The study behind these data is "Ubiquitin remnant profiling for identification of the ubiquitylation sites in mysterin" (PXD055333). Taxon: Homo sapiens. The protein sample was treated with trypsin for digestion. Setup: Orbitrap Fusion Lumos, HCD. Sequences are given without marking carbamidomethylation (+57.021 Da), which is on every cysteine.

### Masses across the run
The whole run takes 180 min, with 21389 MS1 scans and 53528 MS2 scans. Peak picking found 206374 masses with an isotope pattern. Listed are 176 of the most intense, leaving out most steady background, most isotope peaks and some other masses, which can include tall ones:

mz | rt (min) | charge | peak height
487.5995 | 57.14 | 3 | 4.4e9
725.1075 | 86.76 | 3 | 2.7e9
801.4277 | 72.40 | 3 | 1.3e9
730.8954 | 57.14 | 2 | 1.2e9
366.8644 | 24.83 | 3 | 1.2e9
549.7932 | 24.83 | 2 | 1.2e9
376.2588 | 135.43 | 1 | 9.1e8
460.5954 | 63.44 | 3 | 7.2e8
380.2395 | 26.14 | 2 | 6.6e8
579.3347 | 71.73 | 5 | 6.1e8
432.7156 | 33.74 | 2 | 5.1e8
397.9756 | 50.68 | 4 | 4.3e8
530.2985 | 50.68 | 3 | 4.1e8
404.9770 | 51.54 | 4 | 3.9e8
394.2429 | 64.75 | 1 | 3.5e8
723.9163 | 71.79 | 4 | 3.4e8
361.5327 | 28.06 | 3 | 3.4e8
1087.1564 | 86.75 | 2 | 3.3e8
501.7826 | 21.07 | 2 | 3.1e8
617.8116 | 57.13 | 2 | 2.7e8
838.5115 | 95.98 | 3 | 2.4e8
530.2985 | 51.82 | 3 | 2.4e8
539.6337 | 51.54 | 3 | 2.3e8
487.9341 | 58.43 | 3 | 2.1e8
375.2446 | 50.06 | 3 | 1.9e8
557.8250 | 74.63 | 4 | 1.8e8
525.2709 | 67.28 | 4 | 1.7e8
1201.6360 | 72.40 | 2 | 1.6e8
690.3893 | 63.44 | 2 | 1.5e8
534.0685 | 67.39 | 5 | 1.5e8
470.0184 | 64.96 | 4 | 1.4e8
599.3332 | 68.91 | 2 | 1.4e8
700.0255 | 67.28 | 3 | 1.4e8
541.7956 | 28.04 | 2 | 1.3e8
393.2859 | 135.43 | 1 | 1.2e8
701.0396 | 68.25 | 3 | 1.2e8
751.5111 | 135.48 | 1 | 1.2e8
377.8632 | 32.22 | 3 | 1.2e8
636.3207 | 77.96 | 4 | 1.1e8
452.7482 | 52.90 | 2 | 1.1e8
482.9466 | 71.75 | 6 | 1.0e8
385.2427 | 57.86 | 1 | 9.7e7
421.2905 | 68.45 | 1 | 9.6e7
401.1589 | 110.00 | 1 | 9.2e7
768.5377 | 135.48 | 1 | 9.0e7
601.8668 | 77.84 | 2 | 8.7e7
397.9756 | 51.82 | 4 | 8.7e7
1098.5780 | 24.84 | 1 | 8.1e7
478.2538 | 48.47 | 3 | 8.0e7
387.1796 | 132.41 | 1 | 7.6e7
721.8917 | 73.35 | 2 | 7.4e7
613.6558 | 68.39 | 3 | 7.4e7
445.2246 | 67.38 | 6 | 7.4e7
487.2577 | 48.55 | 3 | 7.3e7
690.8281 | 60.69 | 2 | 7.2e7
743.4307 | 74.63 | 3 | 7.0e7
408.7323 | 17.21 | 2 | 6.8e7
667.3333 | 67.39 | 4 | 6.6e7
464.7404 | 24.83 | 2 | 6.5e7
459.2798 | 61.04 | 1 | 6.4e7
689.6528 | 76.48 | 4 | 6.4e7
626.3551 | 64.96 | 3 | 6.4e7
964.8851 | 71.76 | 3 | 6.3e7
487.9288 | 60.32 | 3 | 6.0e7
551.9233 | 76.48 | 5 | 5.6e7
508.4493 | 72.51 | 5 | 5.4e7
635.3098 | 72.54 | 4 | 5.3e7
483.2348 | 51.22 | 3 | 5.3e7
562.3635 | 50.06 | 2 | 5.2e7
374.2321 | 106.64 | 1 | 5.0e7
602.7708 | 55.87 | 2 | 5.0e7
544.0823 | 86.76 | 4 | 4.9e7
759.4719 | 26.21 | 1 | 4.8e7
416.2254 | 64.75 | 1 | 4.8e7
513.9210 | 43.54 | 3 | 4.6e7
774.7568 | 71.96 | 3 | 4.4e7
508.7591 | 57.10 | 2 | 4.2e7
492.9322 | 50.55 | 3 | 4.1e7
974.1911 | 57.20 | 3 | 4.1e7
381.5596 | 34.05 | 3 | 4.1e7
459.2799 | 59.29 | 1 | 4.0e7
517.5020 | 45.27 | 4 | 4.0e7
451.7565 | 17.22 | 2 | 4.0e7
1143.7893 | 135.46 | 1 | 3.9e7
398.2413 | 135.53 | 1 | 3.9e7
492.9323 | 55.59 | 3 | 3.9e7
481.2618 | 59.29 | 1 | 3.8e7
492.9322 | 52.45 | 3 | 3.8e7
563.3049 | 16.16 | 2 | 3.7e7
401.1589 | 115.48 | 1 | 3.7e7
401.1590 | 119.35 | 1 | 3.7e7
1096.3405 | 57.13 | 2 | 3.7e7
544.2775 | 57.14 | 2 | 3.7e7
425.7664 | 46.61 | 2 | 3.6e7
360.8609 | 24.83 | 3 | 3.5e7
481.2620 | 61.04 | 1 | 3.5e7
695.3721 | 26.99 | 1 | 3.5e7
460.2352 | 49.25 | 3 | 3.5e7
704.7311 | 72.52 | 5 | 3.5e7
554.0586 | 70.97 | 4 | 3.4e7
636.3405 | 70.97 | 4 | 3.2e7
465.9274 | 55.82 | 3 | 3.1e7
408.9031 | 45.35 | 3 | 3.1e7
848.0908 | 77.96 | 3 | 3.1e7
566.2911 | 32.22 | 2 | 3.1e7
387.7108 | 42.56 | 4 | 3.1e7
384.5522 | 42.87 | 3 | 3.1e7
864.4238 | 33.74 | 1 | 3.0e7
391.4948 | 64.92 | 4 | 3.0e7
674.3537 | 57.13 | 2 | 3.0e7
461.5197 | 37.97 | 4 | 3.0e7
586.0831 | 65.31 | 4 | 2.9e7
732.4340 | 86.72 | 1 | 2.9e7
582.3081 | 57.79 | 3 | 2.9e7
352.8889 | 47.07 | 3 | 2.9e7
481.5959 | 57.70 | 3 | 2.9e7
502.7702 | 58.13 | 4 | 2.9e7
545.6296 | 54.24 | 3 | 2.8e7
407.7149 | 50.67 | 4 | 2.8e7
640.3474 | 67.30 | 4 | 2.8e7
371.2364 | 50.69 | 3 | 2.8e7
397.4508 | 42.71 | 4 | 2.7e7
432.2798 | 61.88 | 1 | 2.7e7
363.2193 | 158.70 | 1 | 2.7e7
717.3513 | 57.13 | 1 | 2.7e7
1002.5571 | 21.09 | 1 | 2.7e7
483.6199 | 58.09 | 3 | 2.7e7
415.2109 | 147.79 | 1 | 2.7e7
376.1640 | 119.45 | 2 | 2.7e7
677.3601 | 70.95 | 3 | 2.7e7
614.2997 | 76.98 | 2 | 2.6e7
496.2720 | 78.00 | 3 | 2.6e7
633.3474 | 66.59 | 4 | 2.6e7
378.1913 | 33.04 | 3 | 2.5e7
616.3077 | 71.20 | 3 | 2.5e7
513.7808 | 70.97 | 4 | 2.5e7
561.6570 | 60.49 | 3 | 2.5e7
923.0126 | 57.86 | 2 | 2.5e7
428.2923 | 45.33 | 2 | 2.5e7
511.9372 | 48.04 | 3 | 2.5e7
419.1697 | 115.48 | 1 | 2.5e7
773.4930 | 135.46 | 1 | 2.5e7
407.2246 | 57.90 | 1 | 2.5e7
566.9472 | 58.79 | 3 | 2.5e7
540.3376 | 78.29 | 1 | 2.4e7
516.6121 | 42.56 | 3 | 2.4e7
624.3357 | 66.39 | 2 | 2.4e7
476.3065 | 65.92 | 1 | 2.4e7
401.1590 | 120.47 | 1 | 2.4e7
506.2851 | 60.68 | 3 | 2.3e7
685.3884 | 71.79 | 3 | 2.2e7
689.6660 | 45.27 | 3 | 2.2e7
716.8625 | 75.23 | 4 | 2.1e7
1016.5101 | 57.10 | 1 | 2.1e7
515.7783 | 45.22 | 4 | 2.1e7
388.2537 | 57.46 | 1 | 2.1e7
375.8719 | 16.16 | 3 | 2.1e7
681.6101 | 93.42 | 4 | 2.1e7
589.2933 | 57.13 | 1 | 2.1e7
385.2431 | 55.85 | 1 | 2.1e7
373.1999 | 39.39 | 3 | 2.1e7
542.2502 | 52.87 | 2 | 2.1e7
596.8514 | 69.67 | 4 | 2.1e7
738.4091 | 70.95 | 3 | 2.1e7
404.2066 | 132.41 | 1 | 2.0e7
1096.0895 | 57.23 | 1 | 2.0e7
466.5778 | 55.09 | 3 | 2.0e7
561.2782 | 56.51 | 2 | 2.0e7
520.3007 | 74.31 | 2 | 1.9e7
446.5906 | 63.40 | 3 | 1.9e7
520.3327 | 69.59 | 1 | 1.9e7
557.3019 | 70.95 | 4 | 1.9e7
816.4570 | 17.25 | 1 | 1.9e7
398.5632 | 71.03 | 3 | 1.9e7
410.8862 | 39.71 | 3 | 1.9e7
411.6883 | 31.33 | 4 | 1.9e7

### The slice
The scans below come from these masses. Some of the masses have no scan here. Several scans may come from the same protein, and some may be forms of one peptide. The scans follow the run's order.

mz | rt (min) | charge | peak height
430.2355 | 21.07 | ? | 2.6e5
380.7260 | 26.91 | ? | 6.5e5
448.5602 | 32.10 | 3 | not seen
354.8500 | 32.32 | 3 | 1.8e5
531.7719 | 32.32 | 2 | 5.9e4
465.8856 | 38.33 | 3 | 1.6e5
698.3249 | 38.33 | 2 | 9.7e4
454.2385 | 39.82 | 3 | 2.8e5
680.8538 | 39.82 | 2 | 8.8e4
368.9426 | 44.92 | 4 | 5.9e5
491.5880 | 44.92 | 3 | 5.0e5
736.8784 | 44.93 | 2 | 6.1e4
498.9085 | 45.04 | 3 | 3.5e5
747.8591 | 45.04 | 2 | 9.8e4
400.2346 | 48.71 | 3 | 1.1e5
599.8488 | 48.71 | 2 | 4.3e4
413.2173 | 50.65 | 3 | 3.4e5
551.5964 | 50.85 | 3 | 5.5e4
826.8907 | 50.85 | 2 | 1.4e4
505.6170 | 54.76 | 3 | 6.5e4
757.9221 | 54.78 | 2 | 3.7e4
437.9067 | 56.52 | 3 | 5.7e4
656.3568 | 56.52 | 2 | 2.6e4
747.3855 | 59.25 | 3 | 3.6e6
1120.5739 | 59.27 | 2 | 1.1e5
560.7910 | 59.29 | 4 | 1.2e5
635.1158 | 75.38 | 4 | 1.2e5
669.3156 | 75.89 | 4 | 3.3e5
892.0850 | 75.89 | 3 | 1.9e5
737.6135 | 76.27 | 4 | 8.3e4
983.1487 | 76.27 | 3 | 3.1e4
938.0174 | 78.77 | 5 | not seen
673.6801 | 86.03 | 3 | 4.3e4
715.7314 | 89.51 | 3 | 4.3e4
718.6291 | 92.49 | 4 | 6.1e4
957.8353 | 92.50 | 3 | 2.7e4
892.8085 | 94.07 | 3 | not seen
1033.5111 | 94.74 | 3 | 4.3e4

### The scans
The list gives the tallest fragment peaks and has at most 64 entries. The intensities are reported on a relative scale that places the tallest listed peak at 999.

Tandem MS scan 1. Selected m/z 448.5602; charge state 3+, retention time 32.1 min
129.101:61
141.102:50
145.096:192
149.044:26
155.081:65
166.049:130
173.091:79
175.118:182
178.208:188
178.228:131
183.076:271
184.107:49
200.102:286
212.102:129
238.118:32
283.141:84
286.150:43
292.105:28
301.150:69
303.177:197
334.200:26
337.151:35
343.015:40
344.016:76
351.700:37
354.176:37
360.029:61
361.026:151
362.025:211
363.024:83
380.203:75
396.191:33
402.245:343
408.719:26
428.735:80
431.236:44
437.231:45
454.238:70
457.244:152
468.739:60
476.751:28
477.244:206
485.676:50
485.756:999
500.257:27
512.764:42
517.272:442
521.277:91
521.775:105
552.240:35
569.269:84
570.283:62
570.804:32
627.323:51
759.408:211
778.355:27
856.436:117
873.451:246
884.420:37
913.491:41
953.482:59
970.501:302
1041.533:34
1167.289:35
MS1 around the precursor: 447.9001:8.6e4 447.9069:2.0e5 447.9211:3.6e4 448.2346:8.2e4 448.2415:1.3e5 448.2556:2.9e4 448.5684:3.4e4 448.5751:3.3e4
Peak assignments: none
Interpretation: none found

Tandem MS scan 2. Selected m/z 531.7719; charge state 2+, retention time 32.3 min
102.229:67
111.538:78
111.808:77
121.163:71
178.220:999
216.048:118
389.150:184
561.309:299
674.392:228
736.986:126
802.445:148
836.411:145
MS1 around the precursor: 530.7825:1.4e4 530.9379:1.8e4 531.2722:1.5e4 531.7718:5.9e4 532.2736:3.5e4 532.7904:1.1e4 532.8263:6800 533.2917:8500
Peak assignments: y4+ = 561.309 | y5+ = 674.392 | y6+ = 802.445 | b3+ = 389.150
Interpretation: MEQISK(+114.04)GR
Estimated confidence: probable, 90%

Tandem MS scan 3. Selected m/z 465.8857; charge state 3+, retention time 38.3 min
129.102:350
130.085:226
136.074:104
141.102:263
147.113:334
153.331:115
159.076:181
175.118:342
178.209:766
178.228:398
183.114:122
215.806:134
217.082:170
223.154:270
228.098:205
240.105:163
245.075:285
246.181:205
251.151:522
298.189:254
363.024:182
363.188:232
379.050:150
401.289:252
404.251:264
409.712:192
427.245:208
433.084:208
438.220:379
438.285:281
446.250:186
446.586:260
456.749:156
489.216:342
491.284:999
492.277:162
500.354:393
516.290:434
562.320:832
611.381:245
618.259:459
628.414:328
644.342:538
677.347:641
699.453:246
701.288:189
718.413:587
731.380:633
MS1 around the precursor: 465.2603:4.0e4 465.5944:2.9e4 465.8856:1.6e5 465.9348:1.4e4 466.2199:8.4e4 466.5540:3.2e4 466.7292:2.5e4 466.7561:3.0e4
Peak assignments: y1+ = 147.113 | y2+ = 246.181 | y4+ = 404.251 | y5+ = 491.284 | y6+ = 562.320 | y7+ = 677.347 | b3+ = 489.216 | b4+ = 618.259 | y1-H2O+ = 129.102 | y1-NH3+ = 130.085 | b5-H2O+ = 701.288
Interpretation: K(+114.04)MDETDASSAVK
Estimated confidence: confident, 99%

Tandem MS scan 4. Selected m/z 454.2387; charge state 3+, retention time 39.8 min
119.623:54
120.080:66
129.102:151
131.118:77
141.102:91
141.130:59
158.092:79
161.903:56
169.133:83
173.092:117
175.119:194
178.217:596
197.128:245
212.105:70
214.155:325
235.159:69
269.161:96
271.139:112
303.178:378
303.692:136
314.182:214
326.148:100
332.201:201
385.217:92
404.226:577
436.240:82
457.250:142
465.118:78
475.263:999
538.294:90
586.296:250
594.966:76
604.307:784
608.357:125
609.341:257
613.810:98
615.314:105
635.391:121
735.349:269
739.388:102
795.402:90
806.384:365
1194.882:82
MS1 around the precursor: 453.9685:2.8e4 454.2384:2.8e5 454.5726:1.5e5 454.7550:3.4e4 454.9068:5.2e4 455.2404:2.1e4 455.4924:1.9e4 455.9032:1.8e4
Peak assignments: y1+ = 175.119 | y3+ = 303.178 | y4+ = 404.226 | y5+ = 475.263 | y6+ = 604.307 | y7+ = 735.349 | y8+ = 806.384 | y1-NH3+ = 158.092 | y5-H2O+ = 457.250 | y6-H2O+ = 586.296 | b4-NH3+ = 538.294 | b4-H2O++ = 269.161 | b5-H2O+ = 608.357 | b5-NH3+ = 609.341 | b6-H2O+ = 739.388 | a2+ = 214.155 | int(AT) = 173.092 | int(AK(+114.04)) = 314.182 | int(AK(+114.04)A) = 385.217
Interpretation: QIAK(+114.04)AMEATGAR
Estimated confidence: confident, 99%

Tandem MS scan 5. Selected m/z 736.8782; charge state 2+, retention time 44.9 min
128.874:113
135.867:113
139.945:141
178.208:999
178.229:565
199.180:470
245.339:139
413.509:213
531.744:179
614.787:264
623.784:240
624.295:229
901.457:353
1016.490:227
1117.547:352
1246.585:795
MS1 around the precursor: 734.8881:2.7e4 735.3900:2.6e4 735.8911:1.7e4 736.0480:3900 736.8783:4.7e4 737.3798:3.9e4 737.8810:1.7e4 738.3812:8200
Peak assignments: y6+ = 901.457 | y7+ = 1016.490 | y8+ = 1117.547 | y9+ = 1246.585 | y9++ = 623.784 | y9-H2O++ = 614.787 | a2+ = 199.180
Interpretation: IIETDFEK(+114.04)AHR
Estimated confidence: probable, 90%

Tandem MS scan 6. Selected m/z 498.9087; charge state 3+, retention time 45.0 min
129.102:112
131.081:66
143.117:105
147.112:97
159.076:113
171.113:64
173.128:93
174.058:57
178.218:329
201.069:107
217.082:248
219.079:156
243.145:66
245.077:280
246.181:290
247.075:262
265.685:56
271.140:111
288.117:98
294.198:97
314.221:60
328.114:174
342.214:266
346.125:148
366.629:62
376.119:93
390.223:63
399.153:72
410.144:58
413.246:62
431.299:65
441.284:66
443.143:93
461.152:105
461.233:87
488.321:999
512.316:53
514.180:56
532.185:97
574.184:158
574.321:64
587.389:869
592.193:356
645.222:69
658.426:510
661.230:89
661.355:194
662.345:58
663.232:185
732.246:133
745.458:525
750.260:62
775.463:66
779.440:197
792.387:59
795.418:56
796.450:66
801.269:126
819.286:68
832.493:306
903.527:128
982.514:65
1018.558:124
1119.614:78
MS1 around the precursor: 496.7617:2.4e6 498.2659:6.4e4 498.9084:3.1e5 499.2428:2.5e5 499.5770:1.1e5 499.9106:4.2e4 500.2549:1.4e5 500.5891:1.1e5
Peak assignments: y1+ = 147.112 | y2+ = 246.181 | y3+ = 488.321 | y4+ = 587.389 | y4++ = 294.198 | y5+ = 658.426 | y6+ = 745.458 | y7+ = 832.493 | y8+ = 903.527 | y9+ = 1018.558 | y10+ = 1119.614 | b2+ = 247.075 | b3+ = 376.119 | b5+ = 592.193 | b6+ = 663.232 | b7+ = 750.260 | y1-H2O+ = 129.102 | b5-H2O+ = 574.184 | b6-H2O+ = 645.222 | b7-H2O+ = 732.246 | b8-H2O+ = 819.286 | a2+ = 219.079 | int(AS-CO) = 131.081 | int(AV-CO) = 143.117 | int(AS) = 159.076 | int(AV) = 171.113 | int(TD) = 217.082 | int(DE) = 245.077 | int(TDA) = 288.117 | int(VK(+114.04)-CO) = 314.221 | int(DET-H2O) = 328.114 | int(VK(+114.04)) = 342.214 | int(DET) = 346.125 | int(VK(+114.04)V) = 441.284 | int(DETD) = 461.152 | int(AVK(+114.04)V) = 512.316
Interpretation: MDETDASSAVK(+114.04)VK
Estimated confidence: confident, 99%

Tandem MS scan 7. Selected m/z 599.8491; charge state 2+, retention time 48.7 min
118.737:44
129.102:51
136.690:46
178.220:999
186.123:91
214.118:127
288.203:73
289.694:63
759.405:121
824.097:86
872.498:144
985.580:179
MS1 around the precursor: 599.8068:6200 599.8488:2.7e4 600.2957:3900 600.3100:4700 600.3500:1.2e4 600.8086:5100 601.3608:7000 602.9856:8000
Peak assignments: y2+ = 288.203 | y5+ = 759.405 | y6+ = 872.498 | y7+ = 985.580 | b2+ = 214.118 | a2+ = 186.123
Interpretation: NVLINK(+114.04)DIR
Estimated confidence: confident, 99%

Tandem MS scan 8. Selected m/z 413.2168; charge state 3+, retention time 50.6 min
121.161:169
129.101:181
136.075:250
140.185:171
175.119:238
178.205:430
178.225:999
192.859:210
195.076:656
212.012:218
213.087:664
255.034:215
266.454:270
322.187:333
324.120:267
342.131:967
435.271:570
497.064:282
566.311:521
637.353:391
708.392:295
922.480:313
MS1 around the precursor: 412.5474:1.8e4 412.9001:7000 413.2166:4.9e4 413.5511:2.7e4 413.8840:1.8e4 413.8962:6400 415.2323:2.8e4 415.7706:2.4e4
Peak assignments: y1+ = 175.119 | y2+ = 322.187 | y3+ = 435.271 | y4+ = 566.311 | y5+ = 637.353 | y6+ = 708.392
Interpretation: ASEK(+114.04)AAMLFR
Estimated confidence: confident, 99%

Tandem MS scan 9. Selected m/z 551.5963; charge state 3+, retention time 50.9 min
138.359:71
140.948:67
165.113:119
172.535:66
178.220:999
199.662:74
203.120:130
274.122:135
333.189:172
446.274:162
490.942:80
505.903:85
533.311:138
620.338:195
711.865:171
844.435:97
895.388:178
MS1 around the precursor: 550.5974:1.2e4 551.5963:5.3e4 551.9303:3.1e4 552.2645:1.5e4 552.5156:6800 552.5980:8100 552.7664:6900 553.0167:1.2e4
Peak assignments: y3+ = 333.189 | y4+ = 446.274 | y5+ = 533.311 | y6+ = 620.338 | y8+ = 895.388 | b2+ = 274.122
Interpretation: LCELK(+114.04)DCSSLTGR
Estimated confidence: confident, 99%

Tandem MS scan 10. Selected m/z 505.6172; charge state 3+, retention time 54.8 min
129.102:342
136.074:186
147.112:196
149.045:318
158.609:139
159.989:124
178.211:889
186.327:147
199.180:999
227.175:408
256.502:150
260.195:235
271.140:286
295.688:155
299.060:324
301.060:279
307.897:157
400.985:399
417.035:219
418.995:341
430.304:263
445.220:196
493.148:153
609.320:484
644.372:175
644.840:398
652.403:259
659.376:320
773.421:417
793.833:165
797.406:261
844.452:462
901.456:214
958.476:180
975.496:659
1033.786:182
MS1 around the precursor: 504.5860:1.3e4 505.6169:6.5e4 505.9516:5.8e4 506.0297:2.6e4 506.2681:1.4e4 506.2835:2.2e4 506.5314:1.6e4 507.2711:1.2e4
Peak assignments: y1+ = 147.112 | y2+ = 260.195 | y4+ = 430.304 | y6+ = 659.376 | y7+ = 773.421 | y8+ = 844.452 | y9+ = 975.496 | y10++ = 609.320 | y11++ = 644.840 | b2+ = 227.175 | y1-H2O+ = 129.102 | y9-NH3+ = 958.476 | a2+ = 199.180 | int(AK(+114.04)M) = 445.220
Interpretation: LLAK(+114.04)MANNDAVLK
Estimated confidence: confident, 99%

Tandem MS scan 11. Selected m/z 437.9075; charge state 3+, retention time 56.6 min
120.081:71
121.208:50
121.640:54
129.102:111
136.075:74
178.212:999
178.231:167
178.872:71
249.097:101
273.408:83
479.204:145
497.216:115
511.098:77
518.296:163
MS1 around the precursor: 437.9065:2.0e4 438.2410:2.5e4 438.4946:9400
Peak assignments: y3+ = 518.296 | b2+ = 249.097 | b4+ = 497.216 | y1-H2O+ = 129.102 | b4-H2O+ = 479.204 | imm. F = 120.081
Interpretation: (-17.03)-QHFTIALK(+114.04)EK
Estimated confidence: probable, 85%

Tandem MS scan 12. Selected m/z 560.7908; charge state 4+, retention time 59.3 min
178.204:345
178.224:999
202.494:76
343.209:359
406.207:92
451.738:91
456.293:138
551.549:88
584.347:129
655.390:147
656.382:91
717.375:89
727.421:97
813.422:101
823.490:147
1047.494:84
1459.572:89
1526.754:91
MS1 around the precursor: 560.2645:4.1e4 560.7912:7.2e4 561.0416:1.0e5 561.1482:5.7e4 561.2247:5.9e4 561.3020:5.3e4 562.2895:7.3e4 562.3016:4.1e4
Peak assignments: y3+ = 343.209 | y4+ = 456.293 | y5+ = 584.347 | y6+ = 655.390 | y8+ = 823.490 | b7+ = 813.422 | b9+ = 1047.494
Interpretation: APK(+114.04)SVTDYAQQNPAAQIPAR
Estimated confidence: probable, 90%

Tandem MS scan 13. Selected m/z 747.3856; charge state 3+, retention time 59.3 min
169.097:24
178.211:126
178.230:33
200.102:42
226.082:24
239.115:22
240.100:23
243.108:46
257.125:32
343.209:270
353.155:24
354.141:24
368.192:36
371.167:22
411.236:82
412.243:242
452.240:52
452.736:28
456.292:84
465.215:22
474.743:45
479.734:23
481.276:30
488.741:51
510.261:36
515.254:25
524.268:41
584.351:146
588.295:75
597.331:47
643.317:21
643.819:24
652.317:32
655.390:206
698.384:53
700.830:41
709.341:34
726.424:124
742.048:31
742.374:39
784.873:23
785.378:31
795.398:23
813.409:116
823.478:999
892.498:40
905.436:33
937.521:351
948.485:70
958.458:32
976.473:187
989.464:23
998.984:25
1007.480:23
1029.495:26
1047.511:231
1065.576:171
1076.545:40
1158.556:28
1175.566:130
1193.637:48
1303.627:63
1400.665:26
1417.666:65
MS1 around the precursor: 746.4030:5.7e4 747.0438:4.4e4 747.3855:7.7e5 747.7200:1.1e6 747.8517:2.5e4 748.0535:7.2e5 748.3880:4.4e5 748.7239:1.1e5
Same neutral mass as scan 12, in a different charge state and at about the same time. The peaks in common include that scan's b7+, b9+, y3+, y4+, y5+, y6+ and y8+.
Peak assignments: y3+ = 343.209 | y4+ = 456.292 | y5+ = 584.351 | y6+ = 655.390 | y7+ = 726.424 | y8+ = 823.478 | y8++ = 412.243 | y9+ = 937.521 | y10+ = 1065.576 | y11+ = 1193.637 | b2+ = 169.097 | b3+ = 411.236 | b5+ = 597.331 | b6+ = 698.384 | b7+ = 813.409 | b8+ = 976.473 | b8++ = 488.741 | b9+ = 1047.511 | b10+ = 1175.566 | b11+ = 1303.627 | b11++ = 652.317 | b12+ = 1417.666 | b12++ = 709.341 | y19-NH3++ = 1076.545 | b7-H2O+ = 795.398 | b8-H2O+ = 958.458 | b8-H2O++ = 479.734 | b9-H2O+ = 1029.495 | b9-H2O++ = 515.254 | b11-H2O++ = 643.317 | b12-NH3++ = 700.830 | b14-NH3++ = 784.873 | int(AQ) = 200.102 | int(QN) = 243.108 | int(QQ) = 257.125 | int(PAAQ) = 368.192 | int(QQN) = 371.167 | int(PAAQI) = 481.276 | int(PK(+114.04)SVTD) = 742.374 | b11-H2O++ 13C = 643.819 | b14-NH3++ 13C = 785.378
Interpretation: APK(+114.04)SVTDYAQQNPAAQIPAR
Estimated confidence: probable, 95%

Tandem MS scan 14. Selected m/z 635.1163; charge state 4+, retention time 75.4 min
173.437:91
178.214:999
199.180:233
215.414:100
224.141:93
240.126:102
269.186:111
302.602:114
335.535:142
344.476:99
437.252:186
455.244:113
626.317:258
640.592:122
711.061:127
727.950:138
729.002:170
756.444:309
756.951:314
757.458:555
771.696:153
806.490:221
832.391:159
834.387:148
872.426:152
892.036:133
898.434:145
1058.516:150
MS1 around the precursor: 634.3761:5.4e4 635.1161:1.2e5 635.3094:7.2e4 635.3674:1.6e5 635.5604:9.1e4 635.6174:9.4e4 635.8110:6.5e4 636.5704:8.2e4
Peak assignments: y6+ = 757.458 | y13++ = 727.950 | y14++ = 756.444 | y17++ = 892.036 | y14++ 13C = 756.951
Interpretation: GGVSAVAGGVTAVGSAVVNKVPLTGK(+114.04)K
Estimated confidence: possible, 45%
Competing matches: GGVSAVAGGVTAVGSAVVNKVPLTGKK(+114.04) (unlikely, 10%)
The doubt is over which residue is modified.

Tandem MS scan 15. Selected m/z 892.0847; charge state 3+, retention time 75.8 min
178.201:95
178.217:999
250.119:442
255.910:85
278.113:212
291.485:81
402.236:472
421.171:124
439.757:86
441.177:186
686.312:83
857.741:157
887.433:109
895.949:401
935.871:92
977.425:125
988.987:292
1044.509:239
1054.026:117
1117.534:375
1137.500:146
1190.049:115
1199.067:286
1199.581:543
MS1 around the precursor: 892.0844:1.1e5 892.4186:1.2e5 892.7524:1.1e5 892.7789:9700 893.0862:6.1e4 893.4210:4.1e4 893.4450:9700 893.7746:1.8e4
Peak assignments: y4+ = 402.236 | y15++ = 895.949 | y16++ = 988.987 | y18++ = 1117.534 | y19++ = 1199.067 | b2+ = 278.113 | b3+ = 441.177 | y15-NH3++ = 887.433 | y17-NH3++ = 1044.509 | a2+ = 250.119 | int(YEQ) = 421.171
Interpretation: NYYEQWGK(+114.04)LTDCVVMRDPASK
Estimated confidence: probable, 90%

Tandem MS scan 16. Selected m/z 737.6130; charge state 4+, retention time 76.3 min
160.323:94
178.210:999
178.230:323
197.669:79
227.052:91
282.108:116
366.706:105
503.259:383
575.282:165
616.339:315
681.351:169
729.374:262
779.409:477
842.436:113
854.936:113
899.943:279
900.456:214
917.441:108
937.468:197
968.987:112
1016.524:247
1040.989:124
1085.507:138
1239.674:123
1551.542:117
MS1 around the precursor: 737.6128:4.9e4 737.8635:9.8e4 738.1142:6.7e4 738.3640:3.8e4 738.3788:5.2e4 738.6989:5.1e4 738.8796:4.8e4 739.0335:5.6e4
Peak assignments: y4+ = 503.259 | y5+ = 616.339 | y6+ = 779.409 | y8+ = 937.468 | y10++ = 575.282 | b9+ = 1239.674 | b13++ = 842.436 | b14++ = 899.943 | b17-NH3++ = 1040.989
Interpretation: RLQEK(+114.04)ELDLSELDDPDSAYLQEAR
Estimated confidence: probable, 90%

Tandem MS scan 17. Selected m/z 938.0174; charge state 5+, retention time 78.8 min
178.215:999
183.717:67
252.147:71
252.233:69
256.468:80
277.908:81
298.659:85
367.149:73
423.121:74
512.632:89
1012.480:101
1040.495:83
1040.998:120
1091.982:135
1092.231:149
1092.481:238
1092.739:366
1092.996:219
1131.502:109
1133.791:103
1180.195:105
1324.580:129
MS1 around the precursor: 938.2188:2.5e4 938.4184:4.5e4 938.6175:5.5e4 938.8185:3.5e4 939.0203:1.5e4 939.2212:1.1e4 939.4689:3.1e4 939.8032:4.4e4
Peak assignments: none
Interpretation: no reliable match

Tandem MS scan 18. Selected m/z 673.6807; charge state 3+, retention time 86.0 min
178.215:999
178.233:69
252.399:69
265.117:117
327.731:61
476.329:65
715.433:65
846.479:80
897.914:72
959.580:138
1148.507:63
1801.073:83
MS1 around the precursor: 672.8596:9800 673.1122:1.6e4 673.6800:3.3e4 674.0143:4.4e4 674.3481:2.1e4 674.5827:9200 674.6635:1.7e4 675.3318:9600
Peak assignments: y5+ = 715.433 | y6+ = 846.479 | y7+ = 959.580 | a2+ = 265.117
Interpretation: EYFSTFGEVLMVQVK(+114.04)K
Estimated confidence: possible, 55%

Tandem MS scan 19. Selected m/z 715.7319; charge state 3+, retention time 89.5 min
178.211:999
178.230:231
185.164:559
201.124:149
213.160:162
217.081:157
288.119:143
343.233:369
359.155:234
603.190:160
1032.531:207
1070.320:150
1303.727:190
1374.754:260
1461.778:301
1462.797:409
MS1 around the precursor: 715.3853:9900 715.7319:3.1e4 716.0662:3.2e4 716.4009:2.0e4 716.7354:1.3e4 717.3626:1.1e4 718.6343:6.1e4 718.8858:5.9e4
Peak assignments: y3+ = 343.233 | y10+ = 1303.727 | y11+ = 1374.754 | y12+ = 1461.778 | b2+ = 213.160 | a2+ = 185.164 | int(SEA) = 288.119 | int(SEAA) = 359.155
Interpretation: VLSEAAISASLEK(+114.04)FEIPVK
Estimated confidence: probable, 90%

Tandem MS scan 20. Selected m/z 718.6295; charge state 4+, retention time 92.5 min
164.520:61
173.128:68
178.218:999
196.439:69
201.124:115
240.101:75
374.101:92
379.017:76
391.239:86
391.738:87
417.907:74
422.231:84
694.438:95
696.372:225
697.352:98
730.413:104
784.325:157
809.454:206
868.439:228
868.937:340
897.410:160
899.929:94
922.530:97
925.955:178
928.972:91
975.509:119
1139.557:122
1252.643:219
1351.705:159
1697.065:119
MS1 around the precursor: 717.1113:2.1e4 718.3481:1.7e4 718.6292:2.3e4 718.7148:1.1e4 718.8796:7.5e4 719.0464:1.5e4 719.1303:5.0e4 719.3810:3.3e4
Peak assignments: y7+ = 784.325 | y8+ = 897.410 | y9+ = 1139.557 | y10+ = 1252.643 | y11+ = 1351.705 | y15++ = 868.439 | y16++ = 925.955 | b6+ = 696.372 | b7+ = 809.454 | b8+ = 922.530 | a2+ = 201.124 | y15++ 13C = 868.937
Interpretation: DIKPQNLLVDPDTAVLK(+114.04)LCDFGSAK
Estimated confidence: probable, 90%

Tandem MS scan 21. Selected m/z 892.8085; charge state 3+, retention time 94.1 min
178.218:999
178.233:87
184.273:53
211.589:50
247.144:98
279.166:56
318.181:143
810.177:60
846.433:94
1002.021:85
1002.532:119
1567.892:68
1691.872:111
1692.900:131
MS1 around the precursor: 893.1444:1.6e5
Peak assignments: y13+ = 1691.872 | y13++ = 846.433 | y16++ = 1002.021 | b2+ = 247.144 | b3+ = 318.181
Interpretation: VFAIQDPTLPLTSYK(+114.04)QELEELK
Estimated confidence: possible, 55%

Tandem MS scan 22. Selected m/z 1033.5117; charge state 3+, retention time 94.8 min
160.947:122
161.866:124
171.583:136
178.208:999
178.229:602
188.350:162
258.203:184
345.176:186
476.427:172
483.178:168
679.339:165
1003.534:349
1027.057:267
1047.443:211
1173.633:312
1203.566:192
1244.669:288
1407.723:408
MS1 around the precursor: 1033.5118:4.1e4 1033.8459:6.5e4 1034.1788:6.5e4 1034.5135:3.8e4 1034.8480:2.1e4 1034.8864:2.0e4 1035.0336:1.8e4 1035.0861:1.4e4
Peak assignments: none
Interpretation: not identified

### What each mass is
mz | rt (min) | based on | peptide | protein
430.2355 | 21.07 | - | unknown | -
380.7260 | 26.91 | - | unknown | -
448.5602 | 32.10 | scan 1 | unknown | -
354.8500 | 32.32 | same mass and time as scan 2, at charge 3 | MEQISK(+114.04)GR | ACSL3
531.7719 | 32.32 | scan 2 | MEQISK(+114.04)GR | ACSL3
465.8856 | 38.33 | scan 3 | K(+114.04)MDETDASSAVK | TARDBP
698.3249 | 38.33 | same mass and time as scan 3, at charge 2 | K(+114.04)MDETDASSAVK | TARDBP
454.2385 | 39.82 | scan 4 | QIAK(+114.04)AMEATGAR | HERC1
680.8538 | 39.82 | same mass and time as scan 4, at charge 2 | QIAK(+114.04)AMEATGAR | HERC1
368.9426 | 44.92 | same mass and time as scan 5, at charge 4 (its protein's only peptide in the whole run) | IIETDFEK(+114.04)AHR | SLC39A3 (rests on one peptide)
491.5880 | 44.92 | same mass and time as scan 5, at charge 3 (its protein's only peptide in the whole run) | IIETDFEK(+114.04)AHR | SLC39A3 (rests on one peptide)
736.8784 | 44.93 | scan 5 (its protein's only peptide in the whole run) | IIETDFEK(+114.04)AHR | SLC39A3 (rests on one peptide)
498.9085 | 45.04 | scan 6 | MDETDASSAVK(+114.04)VK | TARDBP
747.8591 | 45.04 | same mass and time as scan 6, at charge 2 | MDETDASSAVK(+114.04)VK | TARDBP
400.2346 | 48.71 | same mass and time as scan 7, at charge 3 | NVLINK(+114.04)DIR | CALR
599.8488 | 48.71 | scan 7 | NVLINK(+114.04)DIR | CALR
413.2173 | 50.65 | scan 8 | ASEK(+114.04)AAMLFR | PIK3R4
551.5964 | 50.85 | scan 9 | LCELK(+114.04)DCSSLTGR | DAXX
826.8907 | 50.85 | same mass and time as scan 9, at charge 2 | LCELK(+114.04)DCSSLTGR | DAXX
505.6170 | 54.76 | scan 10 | LLAK(+114.04)MANNDAVLK | AIMP1
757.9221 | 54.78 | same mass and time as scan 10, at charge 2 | LLAK(+114.04)MANNDAVLK | AIMP1
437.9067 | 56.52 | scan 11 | (-17.03)-QHFTIALK(+114.04)EK | RNF31
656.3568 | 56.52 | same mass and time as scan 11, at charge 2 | (-17.03)-QHFTIALK(+114.04)EK | RNF31
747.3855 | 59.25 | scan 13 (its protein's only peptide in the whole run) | APK(+114.04)SVTDYAQQNPAAQIPAR | MYO6 (rests on one peptide)
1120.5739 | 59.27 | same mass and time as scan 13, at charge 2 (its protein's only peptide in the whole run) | APK(+114.04)SVTDYAQQNPAAQIPAR | MYO6 (rests on one peptide)
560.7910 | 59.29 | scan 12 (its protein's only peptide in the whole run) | APK(+114.04)SVTDYAQQNPAAQIPAR | MYO6 (rests on one peptide)
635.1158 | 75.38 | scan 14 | GGVSAVAGGVTAVGSAVVNKVPLTGK(+114.04)K (only a guess) | TMEM263, if the peptide is right
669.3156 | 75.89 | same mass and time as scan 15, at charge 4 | NYYEQWGK(+114.04)LTDCVVMRDPASK | HNRNPA2B1
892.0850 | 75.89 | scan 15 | NYYEQWGK(+114.04)LTDCVVMRDPASK | HNRNPA2B1
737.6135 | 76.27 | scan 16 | RLQEK(+114.04)ELDLSELDDPDSAYLQEAR | DAXX
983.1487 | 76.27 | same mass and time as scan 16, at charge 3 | RLQEK(+114.04)ELDLSELDDPDSAYLQEAR | DAXX
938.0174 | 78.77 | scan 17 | unknown | -
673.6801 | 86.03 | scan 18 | EYFSTFGEVLMVQVK(+114.04)K (uncertain) | TARDBP, if the peptide is right
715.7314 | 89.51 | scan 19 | VLSEAAISASLEK(+114.04)FEIPVK | ACSL3
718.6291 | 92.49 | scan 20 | DIKPQNLLVDPDTAVLK(+114.04)LCDFGSAK | GSK3A
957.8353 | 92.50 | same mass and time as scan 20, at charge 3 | DIKPQNLLVDPDTAVLK(+114.04)LCDFGSAK | GSK3A
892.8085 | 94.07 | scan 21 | VFAIQDPTLPLTSYK(+114.04)QELEELK (uncertain) | PIK3R4, if the peptide is right
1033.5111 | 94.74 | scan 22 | unknown | -

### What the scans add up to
- Scans 2 and 19: 2 peptides of Fatty acid CoA ligase Acsl3 (ACSL3, O95573). These scans cover residues 417-424 and 661-679 of its 720 residues.
- Scans 3 and 6: 2 peptides of TAR DNA-binding protein 43 (TARDBP, Q13148). These scans cover residues 84-97 of its 414 residues. Scan 18 may belong here too.
- Scans 9 and 16: 2 peptides of Death domain-associated protein 6 (DAXX, Q9UER7). These scans cover residues 204-227 and 239-251 of its 740 residues.